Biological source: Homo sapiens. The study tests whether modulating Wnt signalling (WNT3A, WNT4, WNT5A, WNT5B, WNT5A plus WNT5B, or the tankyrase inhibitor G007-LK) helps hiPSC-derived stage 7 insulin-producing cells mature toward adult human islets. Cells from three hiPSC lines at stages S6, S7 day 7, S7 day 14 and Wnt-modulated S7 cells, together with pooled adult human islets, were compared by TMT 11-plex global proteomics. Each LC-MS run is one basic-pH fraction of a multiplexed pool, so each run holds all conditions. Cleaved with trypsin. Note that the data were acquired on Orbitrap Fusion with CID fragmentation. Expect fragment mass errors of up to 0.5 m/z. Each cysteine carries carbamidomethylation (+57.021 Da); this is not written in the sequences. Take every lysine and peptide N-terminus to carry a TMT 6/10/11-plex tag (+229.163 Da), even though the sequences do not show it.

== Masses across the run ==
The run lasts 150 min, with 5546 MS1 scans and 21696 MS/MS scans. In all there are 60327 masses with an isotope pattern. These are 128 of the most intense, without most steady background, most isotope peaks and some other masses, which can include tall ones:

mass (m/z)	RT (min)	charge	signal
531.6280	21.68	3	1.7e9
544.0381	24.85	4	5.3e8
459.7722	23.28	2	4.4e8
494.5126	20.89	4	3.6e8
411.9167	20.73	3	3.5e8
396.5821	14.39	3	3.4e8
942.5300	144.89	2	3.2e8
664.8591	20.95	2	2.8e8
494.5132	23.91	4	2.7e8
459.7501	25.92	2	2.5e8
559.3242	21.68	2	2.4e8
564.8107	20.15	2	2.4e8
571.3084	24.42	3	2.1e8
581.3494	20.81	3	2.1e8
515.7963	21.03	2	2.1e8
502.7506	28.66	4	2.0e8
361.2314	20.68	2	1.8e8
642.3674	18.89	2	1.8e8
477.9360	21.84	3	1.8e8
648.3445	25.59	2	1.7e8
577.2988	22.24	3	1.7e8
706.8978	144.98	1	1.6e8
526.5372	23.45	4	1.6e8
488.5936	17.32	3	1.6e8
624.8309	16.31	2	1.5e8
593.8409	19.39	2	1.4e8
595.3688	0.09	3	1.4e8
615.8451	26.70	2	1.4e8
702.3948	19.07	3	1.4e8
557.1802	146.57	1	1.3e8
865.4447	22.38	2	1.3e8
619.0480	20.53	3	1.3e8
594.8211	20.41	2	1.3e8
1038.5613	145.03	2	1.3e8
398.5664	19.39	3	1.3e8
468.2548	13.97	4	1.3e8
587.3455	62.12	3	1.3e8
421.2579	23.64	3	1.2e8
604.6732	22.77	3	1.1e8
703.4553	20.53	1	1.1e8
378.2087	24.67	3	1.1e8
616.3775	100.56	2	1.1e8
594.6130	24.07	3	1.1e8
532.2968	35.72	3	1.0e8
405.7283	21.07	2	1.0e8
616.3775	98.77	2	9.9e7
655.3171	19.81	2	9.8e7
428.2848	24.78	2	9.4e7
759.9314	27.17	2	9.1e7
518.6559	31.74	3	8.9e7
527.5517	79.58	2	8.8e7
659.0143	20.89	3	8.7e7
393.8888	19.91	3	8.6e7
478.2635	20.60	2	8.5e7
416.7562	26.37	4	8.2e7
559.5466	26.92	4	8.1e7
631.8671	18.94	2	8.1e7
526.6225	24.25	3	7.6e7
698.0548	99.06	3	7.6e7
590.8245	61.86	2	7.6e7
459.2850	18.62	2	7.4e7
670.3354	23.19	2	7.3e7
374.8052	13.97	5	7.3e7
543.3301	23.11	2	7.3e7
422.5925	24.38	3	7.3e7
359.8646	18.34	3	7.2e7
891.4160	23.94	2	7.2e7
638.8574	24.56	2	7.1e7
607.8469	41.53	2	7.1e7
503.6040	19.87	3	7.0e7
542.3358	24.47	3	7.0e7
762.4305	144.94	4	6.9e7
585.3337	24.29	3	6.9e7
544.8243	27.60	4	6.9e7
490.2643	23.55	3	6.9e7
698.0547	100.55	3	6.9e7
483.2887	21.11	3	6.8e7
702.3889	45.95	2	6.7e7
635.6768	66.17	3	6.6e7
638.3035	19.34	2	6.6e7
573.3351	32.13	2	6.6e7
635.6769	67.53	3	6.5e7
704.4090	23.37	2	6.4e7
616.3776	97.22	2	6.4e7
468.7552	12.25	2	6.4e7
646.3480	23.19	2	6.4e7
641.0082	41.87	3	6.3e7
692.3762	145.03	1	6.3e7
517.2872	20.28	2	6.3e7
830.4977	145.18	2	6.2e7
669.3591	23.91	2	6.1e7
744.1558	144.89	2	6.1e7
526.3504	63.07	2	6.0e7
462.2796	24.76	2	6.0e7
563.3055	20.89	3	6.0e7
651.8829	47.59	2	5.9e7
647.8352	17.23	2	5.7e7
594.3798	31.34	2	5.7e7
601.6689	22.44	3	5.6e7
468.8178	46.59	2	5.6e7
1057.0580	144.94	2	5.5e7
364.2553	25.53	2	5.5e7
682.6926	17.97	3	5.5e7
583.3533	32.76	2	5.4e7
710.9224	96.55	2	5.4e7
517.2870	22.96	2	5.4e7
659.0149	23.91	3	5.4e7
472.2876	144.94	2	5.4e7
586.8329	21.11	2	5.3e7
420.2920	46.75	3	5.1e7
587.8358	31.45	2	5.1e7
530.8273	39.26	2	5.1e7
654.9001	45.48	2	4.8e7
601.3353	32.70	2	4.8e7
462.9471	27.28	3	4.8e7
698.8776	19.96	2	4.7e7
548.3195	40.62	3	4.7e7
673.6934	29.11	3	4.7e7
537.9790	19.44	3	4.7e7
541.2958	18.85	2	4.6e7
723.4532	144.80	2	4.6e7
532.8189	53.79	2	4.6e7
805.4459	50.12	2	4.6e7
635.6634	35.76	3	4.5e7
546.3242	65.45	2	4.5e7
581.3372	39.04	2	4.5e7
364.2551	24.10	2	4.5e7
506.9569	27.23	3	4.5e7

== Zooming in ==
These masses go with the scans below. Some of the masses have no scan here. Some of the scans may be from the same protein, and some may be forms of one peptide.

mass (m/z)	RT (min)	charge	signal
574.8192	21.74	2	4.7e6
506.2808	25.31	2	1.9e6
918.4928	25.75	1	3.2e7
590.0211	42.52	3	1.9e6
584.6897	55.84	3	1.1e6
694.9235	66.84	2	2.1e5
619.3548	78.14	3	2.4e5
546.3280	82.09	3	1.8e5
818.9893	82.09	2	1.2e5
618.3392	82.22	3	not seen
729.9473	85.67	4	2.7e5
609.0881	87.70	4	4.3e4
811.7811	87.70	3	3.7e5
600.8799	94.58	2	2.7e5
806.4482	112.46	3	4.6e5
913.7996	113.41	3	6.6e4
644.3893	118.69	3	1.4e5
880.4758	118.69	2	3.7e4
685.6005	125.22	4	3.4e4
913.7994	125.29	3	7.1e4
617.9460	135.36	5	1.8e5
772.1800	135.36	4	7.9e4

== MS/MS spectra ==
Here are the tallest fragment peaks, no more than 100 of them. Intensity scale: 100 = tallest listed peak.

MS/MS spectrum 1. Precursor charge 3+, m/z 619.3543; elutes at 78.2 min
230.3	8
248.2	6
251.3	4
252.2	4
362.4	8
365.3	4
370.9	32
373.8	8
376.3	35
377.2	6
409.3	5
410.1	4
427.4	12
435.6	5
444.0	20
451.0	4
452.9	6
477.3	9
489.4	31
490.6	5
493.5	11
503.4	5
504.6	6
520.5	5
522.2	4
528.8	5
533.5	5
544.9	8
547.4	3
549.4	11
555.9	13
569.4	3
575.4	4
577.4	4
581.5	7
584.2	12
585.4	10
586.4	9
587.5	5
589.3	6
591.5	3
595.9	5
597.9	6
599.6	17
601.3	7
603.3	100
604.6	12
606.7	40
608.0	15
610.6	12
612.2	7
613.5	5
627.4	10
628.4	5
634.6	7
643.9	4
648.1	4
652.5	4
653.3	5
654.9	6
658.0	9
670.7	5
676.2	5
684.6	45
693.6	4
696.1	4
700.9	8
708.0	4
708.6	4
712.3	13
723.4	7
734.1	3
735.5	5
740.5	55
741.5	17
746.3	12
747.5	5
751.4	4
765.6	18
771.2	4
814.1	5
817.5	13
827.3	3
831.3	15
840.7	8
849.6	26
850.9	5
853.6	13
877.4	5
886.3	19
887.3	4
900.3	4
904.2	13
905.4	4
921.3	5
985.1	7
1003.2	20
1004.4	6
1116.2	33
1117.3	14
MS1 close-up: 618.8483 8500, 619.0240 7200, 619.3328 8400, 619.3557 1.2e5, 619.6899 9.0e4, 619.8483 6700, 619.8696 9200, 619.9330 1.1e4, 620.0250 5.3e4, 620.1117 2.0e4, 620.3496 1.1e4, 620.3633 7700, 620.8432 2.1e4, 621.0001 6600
What each peak is:
370.9 → y4^2 or y8^3
373.8 → b4^2
376.3 → y1
377.2 → y1+i
427.4 → y5^2
477.3 → y6^2
489.4 → y2
490.6 → y2+i
493.5 → b7-H2O^2
503.4 → b2
555.9 → y8^2
589.3 → a3
603.3 → y3
627.4 → b9^2
684.6 → b10^2
734.1 → y11^2
740.5 → y4
741.5 → y4+i
746.3 → b4
817.5 → b5
853.6 → y5
904.2 → b6
Possible sequences:
  CLNEASVLHNLK, probability 99%

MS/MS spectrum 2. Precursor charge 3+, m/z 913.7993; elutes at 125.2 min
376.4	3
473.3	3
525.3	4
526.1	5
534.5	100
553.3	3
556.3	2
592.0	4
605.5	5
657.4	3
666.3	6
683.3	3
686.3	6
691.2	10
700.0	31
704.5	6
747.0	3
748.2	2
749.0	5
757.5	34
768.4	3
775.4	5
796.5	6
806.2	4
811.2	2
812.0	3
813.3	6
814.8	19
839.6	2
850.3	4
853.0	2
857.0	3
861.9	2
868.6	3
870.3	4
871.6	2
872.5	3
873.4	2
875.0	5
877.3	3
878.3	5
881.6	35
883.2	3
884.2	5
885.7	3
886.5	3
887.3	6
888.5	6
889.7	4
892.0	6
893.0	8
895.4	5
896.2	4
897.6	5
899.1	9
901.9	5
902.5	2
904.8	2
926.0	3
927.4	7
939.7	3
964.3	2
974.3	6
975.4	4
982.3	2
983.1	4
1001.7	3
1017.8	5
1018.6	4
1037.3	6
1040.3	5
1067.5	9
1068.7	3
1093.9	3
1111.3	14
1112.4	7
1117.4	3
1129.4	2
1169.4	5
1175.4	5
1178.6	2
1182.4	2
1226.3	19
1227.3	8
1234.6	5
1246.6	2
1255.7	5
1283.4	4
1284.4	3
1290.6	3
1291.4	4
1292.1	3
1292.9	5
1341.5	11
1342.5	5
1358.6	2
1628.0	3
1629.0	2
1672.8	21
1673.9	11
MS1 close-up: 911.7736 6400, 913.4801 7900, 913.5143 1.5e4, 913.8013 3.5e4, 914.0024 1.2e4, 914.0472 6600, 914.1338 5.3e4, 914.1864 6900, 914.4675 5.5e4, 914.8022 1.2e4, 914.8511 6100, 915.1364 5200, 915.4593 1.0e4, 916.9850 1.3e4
What each peak is:
534.5 → y7^2
553.3 → b2
666.3 → b3
691.2 → y10-H2O^2 or y10-NH3^2
700.0 → y10^2
757.5 → y11^2
813.3 → b4
814.8 → y12^2
850.3 → y13^2
870.3 → b5
927.4 → b6
1067.5 → y7
1068.7 → y7+i
1093.9 → y18^2
1111.3 → b8
1112.4 → b8+i
1175.4 → y19^2
1226.3 → b9
1227.3 → b9+i
1341.5 → b10
1342.5 → b10+i
1672.8 → b13
1673.9 → b13+i
Possible sequences:
  CYLFGGLAN(+0.98)DSEDPKNNIPR, probability 99%

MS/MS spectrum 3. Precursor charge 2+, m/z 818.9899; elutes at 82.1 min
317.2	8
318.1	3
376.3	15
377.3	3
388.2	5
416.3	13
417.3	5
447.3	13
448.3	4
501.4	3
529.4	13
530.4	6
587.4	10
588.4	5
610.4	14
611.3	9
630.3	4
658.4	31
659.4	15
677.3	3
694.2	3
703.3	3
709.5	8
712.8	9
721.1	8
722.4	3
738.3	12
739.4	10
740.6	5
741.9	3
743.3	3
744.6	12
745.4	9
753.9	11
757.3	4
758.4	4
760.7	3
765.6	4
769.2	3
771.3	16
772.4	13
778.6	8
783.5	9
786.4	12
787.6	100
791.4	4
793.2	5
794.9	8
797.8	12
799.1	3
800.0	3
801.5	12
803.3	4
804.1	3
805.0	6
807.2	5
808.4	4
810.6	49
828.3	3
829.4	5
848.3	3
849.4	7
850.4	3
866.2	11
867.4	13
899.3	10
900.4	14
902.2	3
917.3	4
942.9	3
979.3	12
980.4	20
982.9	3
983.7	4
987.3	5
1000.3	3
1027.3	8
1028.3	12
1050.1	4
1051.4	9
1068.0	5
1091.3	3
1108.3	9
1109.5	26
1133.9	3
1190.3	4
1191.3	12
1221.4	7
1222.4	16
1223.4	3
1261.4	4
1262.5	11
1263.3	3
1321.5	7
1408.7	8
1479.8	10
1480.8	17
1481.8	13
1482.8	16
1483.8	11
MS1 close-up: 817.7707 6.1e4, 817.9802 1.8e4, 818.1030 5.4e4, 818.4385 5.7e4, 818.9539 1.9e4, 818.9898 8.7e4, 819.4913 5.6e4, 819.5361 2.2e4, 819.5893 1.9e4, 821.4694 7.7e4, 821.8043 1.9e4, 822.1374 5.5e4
What each peak is:
317.2 → b1
376.3 → y1
377.3 → y1+i
388.2 → a2
416.3 → b2
417.3 → b2+i
447.3 → y2
448.3 → y2+i
501.4 → a3
529.4 → b3
530.4 → b3+i
610.4 → y3
630.3 → a4
658.4 → b4
659.4 → b4+i
738.3 → y4
771.3 → b5
849.4 → y5-NH3
850.4 → y5-NH3+i
866.2 → y5
Possible sequences:
  SVIELQQYAK, probability 99%

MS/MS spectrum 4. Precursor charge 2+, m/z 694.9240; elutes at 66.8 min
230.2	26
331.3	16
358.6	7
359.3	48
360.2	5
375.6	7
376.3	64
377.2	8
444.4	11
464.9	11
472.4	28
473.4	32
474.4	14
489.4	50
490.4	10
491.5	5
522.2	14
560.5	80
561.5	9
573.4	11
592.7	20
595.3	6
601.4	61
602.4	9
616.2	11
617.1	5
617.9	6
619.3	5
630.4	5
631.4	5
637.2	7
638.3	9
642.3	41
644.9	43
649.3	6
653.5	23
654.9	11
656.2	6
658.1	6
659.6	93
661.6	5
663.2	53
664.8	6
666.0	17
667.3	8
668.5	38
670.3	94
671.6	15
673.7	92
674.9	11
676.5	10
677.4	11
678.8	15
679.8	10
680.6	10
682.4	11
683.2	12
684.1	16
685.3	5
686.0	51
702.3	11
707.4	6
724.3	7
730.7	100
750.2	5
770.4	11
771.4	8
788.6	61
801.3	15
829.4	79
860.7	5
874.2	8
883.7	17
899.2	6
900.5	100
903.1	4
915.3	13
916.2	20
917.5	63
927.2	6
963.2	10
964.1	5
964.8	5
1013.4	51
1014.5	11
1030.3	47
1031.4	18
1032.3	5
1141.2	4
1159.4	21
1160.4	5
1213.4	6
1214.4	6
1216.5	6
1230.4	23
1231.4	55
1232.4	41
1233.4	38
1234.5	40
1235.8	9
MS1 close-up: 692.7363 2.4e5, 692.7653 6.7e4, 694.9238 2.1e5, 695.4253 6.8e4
What each peak is:
331.3 → a1
359.3 → b1
360.2 → b1+i
376.3 → y1
377.2 → y1+i
444.4 → a2
472.4 → b2
489.4 → y2
490.4 → y2+i
560.5 → y3
561.5 → y3+i
573.4 → a3
601.4 → b3
602.4 → b3+i
659.6 → y4
686.0 → parent-H2O^2
788.6 → y5
829.4 → b5
900.5 → b6
917.5 → y6
Possible sequences:
  ELEEVAIK, probability 99%

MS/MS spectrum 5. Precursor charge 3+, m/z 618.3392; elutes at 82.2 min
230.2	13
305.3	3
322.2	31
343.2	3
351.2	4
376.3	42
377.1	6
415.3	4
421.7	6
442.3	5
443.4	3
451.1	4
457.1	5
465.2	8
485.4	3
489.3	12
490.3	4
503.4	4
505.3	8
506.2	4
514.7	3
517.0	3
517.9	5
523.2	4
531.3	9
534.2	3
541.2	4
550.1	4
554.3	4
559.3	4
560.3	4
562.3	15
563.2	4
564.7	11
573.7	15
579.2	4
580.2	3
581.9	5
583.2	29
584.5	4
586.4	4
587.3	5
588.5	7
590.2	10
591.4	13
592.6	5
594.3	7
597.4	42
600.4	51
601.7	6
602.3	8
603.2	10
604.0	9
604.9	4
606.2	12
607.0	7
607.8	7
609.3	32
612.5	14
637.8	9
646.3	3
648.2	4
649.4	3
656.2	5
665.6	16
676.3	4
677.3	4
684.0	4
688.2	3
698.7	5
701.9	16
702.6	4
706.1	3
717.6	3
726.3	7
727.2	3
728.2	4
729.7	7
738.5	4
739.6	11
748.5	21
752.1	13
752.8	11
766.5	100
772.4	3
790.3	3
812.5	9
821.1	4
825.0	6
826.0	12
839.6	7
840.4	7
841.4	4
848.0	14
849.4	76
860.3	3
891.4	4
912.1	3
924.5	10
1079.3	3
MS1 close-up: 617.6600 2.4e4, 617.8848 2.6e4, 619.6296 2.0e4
What each peak is:
322.2 → y2
415.3 → b2
562.3 → b3
563.2 → b3+i
564.7 → b8^2
597.4 → y9^2
612.5 → parent-H2O^3
701.9 → b10^2
726.3 → y5
727.2 → y5+i
748.5 → y12^2
766.5 → b11^2
924.5 → y7
Possible sequences:
  QGFPNRVVFQEFR, probability 99%

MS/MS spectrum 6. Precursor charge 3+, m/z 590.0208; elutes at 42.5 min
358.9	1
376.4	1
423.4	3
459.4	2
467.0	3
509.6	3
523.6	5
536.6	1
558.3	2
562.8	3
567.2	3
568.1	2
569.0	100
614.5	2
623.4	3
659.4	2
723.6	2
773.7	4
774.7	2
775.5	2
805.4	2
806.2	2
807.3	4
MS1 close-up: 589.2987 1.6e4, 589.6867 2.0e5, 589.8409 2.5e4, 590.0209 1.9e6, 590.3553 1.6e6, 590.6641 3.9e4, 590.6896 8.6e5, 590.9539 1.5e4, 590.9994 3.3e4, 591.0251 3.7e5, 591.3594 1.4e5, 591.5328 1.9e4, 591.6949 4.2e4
What each peak is:
423.4 → b3^2
467.0 → b4^2
567.2 → b6^2
623.4 → b7^2
723.6 → y4
Possible sequences:
  KEESISLM(+15.99)K, probability 90%

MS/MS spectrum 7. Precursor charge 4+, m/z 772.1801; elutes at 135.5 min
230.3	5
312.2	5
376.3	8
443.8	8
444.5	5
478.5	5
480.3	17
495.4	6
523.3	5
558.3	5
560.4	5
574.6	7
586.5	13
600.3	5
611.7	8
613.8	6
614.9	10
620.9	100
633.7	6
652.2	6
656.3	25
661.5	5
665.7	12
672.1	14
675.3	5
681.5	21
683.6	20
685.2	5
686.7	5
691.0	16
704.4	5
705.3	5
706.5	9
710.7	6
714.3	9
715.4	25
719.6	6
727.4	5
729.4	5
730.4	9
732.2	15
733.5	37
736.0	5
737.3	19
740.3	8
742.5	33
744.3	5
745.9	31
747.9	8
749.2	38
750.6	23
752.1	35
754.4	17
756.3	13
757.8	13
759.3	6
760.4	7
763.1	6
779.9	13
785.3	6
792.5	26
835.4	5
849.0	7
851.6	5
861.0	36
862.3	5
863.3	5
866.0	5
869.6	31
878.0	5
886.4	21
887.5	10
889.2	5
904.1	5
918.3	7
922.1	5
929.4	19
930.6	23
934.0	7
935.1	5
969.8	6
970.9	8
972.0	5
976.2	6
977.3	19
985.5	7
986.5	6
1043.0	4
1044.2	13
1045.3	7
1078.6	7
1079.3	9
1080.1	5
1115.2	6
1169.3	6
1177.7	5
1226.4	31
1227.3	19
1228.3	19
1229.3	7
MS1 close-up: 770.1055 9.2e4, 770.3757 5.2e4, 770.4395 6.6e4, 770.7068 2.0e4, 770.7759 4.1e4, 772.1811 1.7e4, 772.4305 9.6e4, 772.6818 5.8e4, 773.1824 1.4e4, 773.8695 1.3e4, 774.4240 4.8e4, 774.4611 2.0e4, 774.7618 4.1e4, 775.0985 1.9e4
What each peak is:
480.3 → y4
620.9 → b12^3
652.2 → y6
672.1 → b14^3
681.5 → y17^3
683.6 → b10^2
715.4 → b4-H2O
732.2 → y7-NH3
733.5 → b4
749.2 → y7
752.1 → b11^2
779.9 → b17^3
792.5 → y13^2
861.0 → y14^2
862.3 → y8
869.6 → b20^3
929.4 → b6 or y15^2
930.6 → b12^2
1044.2 → b7
1045.3 → b7+i
1079.3 → y18^2
1226.4 → y12
1227.3 → y12+i
1228.3 → b9
1229.3 → b9+i
Possible sequences:
  EQVFPVDALHHKPGPLLPGDSAFR, probability 99%

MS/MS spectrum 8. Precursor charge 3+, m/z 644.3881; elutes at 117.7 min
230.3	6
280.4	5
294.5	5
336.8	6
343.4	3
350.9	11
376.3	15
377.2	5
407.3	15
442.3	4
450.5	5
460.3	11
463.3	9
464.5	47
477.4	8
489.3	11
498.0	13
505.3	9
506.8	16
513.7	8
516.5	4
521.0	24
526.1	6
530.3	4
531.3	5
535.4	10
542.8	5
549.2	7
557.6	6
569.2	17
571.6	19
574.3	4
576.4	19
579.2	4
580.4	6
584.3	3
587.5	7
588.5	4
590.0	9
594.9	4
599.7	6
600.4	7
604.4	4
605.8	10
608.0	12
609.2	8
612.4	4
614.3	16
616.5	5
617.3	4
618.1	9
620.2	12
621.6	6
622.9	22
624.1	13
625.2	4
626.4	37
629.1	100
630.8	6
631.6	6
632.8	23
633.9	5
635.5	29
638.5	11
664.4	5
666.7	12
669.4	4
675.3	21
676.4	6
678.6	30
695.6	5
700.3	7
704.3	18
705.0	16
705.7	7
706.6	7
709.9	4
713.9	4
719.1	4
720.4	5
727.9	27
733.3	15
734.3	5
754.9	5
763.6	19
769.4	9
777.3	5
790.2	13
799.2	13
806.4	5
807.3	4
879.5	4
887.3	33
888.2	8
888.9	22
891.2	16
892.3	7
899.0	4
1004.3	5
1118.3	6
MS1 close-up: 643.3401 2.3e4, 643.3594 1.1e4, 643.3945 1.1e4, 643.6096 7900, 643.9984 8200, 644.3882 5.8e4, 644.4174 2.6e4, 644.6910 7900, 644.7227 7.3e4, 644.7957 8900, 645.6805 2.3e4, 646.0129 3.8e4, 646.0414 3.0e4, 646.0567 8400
What each peak is:
350.9 → b2^2
407.3 → b3^2
464.5 → b4^2
477.4 → y4
521.0 → b5^2
571.6 → b6^2
576.4 → y5
587.5 → b1
616.5 → y11^2
629.1 → b7^2
638.5 → parent-H2O^3
675.3 → y6
676.4 → y6+i
678.6 → b8^2
727.9 → b9^2
763.6 → b10^2
790.2 → y7 or b11-H2O^2
799.2 → b11^2
891.2 → y8
892.3 → y8+i
1004.3 → y9
Possible sequences:
  KILNITDVVAACR, probability 99%

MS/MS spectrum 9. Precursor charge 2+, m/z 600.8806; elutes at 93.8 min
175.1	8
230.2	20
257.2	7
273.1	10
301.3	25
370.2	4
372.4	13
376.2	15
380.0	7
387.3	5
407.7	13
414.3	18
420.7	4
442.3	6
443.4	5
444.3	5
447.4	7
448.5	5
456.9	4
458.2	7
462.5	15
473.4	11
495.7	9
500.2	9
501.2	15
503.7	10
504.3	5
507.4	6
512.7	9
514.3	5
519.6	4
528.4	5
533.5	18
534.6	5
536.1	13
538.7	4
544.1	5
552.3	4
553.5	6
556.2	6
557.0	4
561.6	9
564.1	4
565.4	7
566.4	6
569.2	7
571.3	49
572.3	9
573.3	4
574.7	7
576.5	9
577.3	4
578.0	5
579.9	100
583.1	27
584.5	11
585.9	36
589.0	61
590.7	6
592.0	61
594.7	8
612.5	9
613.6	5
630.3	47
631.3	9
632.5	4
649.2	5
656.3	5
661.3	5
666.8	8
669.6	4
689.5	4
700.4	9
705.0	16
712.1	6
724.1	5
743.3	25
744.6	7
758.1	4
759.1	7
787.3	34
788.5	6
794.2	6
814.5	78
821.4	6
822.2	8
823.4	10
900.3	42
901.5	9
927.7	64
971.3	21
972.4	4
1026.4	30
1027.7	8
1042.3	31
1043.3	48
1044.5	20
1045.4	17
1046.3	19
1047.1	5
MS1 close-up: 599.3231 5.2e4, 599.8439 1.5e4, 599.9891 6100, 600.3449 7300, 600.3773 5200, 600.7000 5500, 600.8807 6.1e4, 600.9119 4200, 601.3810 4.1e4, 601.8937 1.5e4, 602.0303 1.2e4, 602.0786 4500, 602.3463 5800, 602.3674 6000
What each peak is:
175.1 → y1
273.1 → a1
301.3 → b1
370.2 → y3-NH3
387.3 → y3
414.3 → b2
458.2 → y4
473.4 → a3
501.2 → b3
571.3 → y5
572.3 → y5+i
592.0 → parent-H2O^2
630.3 → b4
631.3 → b4+i
700.4 → y6
743.3 → b5
787.3 → y7
814.5 → b6
900.3 → y8
901.5 → y8+i
927.7 → b7
1026.4 → b8
Possible sequences:
  ALSELALVR, probability 99%

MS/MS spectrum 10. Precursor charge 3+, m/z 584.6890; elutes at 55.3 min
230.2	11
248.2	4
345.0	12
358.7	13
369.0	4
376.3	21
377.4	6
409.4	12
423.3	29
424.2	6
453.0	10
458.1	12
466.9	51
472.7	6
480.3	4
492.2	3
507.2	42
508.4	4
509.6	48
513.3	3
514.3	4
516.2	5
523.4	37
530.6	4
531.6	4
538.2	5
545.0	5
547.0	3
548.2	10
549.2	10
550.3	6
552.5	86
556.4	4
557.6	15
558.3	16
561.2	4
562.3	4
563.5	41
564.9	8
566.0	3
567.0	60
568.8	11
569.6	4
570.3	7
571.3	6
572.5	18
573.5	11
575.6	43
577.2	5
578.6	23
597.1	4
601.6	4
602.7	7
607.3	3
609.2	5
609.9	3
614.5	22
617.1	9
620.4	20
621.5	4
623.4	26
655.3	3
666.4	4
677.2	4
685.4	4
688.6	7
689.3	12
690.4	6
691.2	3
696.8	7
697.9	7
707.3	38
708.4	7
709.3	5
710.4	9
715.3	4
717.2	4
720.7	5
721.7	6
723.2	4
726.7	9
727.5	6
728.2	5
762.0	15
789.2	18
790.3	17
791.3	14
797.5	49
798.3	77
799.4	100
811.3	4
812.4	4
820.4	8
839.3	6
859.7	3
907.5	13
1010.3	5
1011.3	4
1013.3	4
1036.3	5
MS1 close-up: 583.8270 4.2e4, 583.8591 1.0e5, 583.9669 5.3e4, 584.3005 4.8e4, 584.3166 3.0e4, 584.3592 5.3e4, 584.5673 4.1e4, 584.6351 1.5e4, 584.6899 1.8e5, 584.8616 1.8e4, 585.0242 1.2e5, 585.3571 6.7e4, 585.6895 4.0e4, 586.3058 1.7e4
Against scan 6, the neutral mass is about 16.00 Da lighter. Shared peaks include scan 6's b3^2, b4^2, b6^2 and b7^2. Moved by the same mass: that scan's y4 to 707.3.
What each peak is:
358.7 → b2^2
376.3 → y1
377.4 → y1+i
423.3 → b3^2
466.9 → b4^2
507.2 → y2
523.4 → b5^2
567.0 → b6^2
614.5 → b7-H2O^2
620.4 → y3
621.5 → y3+i
623.4 → b7^2
707.3 → y4
708.4 → y4+i
820.4 → y5
907.5 → y6
Possible sequences:
  KEESISLMK, probability 99%

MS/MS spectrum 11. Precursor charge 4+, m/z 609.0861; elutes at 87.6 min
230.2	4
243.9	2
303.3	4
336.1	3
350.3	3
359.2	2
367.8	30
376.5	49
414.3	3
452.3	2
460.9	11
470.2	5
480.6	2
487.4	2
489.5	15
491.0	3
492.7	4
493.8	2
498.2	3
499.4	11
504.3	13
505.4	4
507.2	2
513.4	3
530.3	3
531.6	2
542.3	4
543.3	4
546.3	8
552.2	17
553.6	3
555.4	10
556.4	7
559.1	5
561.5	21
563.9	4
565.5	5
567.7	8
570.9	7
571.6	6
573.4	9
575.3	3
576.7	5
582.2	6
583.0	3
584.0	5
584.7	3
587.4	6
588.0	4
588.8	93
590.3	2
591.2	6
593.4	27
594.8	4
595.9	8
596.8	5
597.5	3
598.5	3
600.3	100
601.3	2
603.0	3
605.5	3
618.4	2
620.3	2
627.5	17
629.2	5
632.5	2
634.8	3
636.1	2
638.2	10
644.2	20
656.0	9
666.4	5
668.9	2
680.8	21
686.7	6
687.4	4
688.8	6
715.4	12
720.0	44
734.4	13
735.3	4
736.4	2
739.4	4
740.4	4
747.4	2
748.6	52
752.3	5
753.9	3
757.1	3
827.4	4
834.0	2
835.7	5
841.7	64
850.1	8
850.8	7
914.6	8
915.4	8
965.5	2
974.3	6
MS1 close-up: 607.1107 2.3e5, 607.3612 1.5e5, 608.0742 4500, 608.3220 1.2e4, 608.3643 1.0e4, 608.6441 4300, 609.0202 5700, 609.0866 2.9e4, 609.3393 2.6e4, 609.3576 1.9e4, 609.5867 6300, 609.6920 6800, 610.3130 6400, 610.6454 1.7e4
What each peak is:
376.5 → y1
504.3 → y2
505.4 → y2+i
605.5 → y3
627.5 → b6^2
656.0 → b7^2
720.0 → b8^2
734.4 → y4-H2O
735.3 → y4-H2O+i
748.6 → b9^2
841.7 → b10^2
Possible sequences:
  FYKENLGQGWM(+15.99)TQK, probability 99%

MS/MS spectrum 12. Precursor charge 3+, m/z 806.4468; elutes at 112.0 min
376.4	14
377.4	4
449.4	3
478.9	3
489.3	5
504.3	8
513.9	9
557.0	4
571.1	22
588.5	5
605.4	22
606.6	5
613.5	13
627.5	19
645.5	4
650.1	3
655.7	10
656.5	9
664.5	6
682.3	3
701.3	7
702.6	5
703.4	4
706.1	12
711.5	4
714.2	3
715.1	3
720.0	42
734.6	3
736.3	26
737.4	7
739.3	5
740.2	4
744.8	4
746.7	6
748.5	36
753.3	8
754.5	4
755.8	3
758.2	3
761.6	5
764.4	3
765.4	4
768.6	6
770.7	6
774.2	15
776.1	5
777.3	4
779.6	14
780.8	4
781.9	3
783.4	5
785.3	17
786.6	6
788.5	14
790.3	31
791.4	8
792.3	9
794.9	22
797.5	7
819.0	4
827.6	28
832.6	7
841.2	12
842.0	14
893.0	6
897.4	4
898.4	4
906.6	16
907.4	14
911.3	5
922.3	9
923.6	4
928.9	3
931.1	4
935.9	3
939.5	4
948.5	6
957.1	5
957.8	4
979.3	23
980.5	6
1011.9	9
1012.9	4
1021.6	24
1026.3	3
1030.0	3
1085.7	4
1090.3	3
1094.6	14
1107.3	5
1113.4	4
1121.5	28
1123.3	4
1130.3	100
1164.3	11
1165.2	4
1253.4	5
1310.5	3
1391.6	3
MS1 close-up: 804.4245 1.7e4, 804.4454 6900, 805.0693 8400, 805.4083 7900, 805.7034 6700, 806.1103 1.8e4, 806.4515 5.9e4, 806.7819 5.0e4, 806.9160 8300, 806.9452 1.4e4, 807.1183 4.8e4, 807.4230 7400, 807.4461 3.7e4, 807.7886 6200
Compared with scan 11, the neutral mass is about 16.00 Da lighter. The peaks in common include scan 11's b6^2, b7^2, b8^2, b9^2, b10^2, y1, y2 and y3.
What each peak is:
376.4 → y1
504.3 → y2
513.9 → b4^2
571.1 → b5^2
605.4 → y3
627.5 → b6^2
655.7 → b7^2
720.0 → b8^2
736.3 → y4
737.4 → y4+i
748.5 → b9^2
841.2 → b10^2
897.4 → b3
922.3 → y5
939.5 → y12^2
979.3 → y6
1164.3 → y8
1165.2 → y8+i
1391.6 → y10
Possible sequences:
  FYKENLGQGWMTQK, probability 99%

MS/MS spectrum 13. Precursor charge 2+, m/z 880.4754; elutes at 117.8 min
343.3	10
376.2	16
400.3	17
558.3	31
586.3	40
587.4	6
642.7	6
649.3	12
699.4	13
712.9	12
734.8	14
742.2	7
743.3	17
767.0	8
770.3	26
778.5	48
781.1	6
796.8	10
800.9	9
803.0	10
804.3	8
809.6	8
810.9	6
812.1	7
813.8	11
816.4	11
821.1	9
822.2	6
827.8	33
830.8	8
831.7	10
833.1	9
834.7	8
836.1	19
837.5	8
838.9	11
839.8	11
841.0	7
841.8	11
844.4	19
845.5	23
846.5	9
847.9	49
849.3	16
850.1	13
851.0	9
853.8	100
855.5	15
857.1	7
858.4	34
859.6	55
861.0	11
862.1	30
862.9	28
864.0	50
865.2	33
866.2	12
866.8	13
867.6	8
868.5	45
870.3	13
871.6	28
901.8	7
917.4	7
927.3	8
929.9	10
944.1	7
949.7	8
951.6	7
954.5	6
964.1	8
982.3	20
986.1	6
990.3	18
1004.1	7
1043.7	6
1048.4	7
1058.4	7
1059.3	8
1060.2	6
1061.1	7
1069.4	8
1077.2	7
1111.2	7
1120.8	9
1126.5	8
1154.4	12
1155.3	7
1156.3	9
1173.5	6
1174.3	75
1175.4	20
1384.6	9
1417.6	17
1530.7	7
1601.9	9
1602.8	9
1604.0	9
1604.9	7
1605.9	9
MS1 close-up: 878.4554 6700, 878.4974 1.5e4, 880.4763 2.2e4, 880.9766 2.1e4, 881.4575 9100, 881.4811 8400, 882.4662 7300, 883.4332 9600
What each peak is:
343.3 → b1
376.2 → y1
400.3 → b2
558.3 → a3
586.3 → b3
587.4 → b3+i
649.3 → y3
770.3 → b5
778.5 → y4
849.3 → b6-H2O
867.6 → b6
871.6 → parent-H2O^2
982.3 → b7
990.3 → y6
1059.3 → y7-H2O
1060.2 → y7-H2O+i
1174.3 → y8
1175.4 → y8+i
1384.6 → b10
1417.6 → y10
Possible sequences:
  LGWPSPDECLK, probability 99%

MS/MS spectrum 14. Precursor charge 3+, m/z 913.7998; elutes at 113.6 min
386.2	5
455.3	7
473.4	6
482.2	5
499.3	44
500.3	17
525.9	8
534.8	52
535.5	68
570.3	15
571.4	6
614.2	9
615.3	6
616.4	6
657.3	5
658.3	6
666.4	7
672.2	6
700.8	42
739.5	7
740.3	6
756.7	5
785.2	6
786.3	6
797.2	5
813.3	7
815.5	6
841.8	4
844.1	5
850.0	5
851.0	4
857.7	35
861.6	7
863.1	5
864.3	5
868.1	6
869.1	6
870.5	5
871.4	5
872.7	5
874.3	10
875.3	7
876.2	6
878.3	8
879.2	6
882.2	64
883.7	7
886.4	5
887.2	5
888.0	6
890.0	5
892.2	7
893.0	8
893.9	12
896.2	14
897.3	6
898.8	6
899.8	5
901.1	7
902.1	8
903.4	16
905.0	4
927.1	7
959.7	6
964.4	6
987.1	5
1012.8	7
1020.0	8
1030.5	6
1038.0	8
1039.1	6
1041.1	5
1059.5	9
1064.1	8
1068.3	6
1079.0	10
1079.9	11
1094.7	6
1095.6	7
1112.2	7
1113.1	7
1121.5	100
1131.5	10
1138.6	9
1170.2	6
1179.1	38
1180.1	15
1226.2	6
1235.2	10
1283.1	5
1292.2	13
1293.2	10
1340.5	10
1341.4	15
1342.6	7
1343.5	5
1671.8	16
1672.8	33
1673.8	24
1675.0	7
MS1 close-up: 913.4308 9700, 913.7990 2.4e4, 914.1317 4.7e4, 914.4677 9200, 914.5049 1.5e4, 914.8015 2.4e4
Same precursor as scan 2, but 12 min earlier. A modification may sit on another residue here, which would move the fragments between the two sites. The peaks in common include scan 2's b3, b5 and y7^2.
What each peak is:
499.3 → y4
500.3 → y4+i
534.8 → y7^2
614.2 → y5
666.4 → b3
700.8 → y10^2
870.5 → b5
1038.0 → y17^2
1121.5 → b16^2
1283.1 → b19^2
1340.5 → b10
1671.8 → b13
Possible sequences:
  CYLFGGLANDSEDPKN(+0.98)NIPR, probability 85%
  CYLFGGLANDSEDPKNN(+0.98)IPR, probability 10%

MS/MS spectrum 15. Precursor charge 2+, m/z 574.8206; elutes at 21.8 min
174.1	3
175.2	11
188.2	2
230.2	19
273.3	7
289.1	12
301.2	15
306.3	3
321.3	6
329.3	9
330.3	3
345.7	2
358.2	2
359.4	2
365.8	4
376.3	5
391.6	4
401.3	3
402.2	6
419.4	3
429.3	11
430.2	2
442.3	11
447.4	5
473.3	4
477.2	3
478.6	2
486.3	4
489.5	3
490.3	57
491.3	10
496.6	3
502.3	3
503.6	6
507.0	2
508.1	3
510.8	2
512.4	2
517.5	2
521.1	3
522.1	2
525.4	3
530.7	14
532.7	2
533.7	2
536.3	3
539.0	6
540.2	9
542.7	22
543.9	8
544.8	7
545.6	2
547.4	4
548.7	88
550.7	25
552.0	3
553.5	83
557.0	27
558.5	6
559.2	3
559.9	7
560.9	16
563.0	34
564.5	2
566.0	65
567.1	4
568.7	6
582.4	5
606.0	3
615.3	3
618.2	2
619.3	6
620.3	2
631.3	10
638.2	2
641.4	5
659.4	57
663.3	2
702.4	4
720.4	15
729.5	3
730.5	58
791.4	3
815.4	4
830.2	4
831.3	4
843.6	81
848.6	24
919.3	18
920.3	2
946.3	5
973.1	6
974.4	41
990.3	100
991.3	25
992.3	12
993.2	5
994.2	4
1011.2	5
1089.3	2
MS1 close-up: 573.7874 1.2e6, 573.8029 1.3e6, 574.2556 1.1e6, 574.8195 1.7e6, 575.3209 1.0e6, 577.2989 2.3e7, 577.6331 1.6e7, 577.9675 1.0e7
What each peak is:
175.2 → y1
273.3 → a1
289.1 → y2-NH3
301.2 → b1
306.3 → y2
402.2 → y3-NH3
419.4 → y3
429.3 → b2
430.2 → b2+i
473.3 → y4-NH3
490.3 → y4
491.3 → y4+i
502.3 → a3
512.4 → b3-H2O
566.0 → parent-H2O^2
619.3 → y5
620.3 → y5+i
631.3 → a4
641.4 → b4-H2O
659.4 → b4
720.4 → y6
730.5 → b5
843.6 → b6
848.6 → y7
974.4 → b7
Possible sequences:
  AQTEALMR, probability 99%

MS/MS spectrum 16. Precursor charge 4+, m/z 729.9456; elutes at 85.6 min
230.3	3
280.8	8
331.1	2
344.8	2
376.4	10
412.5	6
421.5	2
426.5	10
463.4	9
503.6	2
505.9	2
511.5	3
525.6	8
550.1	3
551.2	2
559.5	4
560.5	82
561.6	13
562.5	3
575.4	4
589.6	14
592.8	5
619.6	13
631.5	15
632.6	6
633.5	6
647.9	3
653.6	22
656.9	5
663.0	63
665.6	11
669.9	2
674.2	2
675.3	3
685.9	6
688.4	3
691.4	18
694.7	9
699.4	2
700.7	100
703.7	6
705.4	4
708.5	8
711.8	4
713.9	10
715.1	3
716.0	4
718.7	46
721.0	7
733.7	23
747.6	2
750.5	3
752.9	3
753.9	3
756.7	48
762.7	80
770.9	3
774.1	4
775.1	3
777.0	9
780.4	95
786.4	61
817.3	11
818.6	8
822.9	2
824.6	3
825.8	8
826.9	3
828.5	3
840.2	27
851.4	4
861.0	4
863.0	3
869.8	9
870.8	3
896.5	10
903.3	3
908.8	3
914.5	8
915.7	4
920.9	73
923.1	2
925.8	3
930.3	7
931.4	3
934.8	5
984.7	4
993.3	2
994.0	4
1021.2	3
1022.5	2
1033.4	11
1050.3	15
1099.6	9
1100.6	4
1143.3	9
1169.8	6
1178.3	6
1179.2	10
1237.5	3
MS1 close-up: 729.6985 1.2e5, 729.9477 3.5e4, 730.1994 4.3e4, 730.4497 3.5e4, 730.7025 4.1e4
What each peak is:
376.4 → y1
426.5 → b3^2
463.4 → y2
560.5 → y3
561.6 → y3+i
619.6 → y10^2
631.5 → y4
632.6 → y4+i
718.7 → y5
934.8 → y14^2
1179.2 → b16^2
Possible sequences:
  TKYPTQ(+0.98)SGKPPLLVSAPSK, probability 90%

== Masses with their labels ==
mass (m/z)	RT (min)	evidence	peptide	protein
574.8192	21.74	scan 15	AQTEALMR	GPI
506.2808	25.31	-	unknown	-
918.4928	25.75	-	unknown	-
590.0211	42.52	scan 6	KEESISLM(+15.99)K	SMC3
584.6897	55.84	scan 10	KEESISLMK	SMC3
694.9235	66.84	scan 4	ELEEVAIK	TCP11L1
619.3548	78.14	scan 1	CLNEASVLHNLK	MYH9 (or a close relative)
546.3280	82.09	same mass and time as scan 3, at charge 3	SVIELQQYAK	DGCR8
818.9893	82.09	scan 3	SVIELQQYAK	DGCR8
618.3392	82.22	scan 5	QGFPNRVVFQEFR	MYH9
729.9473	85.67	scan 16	TKYPTQ(+0.98)SGKPPLLVSAPSK	DDX24
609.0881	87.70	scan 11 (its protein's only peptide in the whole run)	FYKENLGQGWM(+15.99)TQK	EPHX1 (rests on one peptide)
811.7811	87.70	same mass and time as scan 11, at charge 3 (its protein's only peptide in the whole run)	FYKENLGQGWM(+15.99)TQK	EPHX1 (rests on one peptide)
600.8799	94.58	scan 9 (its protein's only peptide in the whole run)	ALSELALVR	SLC18A2 (rests on one peptide)
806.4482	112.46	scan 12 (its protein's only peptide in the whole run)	FYKENLGQGWMTQK	EPHX1 (rests on one peptide)
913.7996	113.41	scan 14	CYLFGGLANDSEDPKN(+0.98)NIPR (site uncertain)	HCFC1
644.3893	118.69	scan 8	KILNITDVVAACR	NIPBL
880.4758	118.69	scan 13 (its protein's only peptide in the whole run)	LGWPSPDECLK	TTC17 (rests on one peptide)
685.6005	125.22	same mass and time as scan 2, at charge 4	CYLFGGLAN(+0.98)DSEDPKNNIPR	HCFC1
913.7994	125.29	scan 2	CYLFGGLAN(+0.98)DSEDPKNNIPR	HCFC1
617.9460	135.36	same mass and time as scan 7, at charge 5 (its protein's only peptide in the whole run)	EQVFPVDALHHKPGPLLPGDSAFR	POLG2 (rests on one peptide)
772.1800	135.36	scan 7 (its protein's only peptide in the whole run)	EQVFPVDALHHKPGPLLPGDSAFR	POLG2 (rests on one peptide)

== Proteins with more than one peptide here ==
- Scans 1 and 5: 2 peptides of Myosin-9 (MYH9, P35579). These scans cover residues 91-102 and 706-718 of its 1960 residues. 1 of the peptides could also come from a close relative.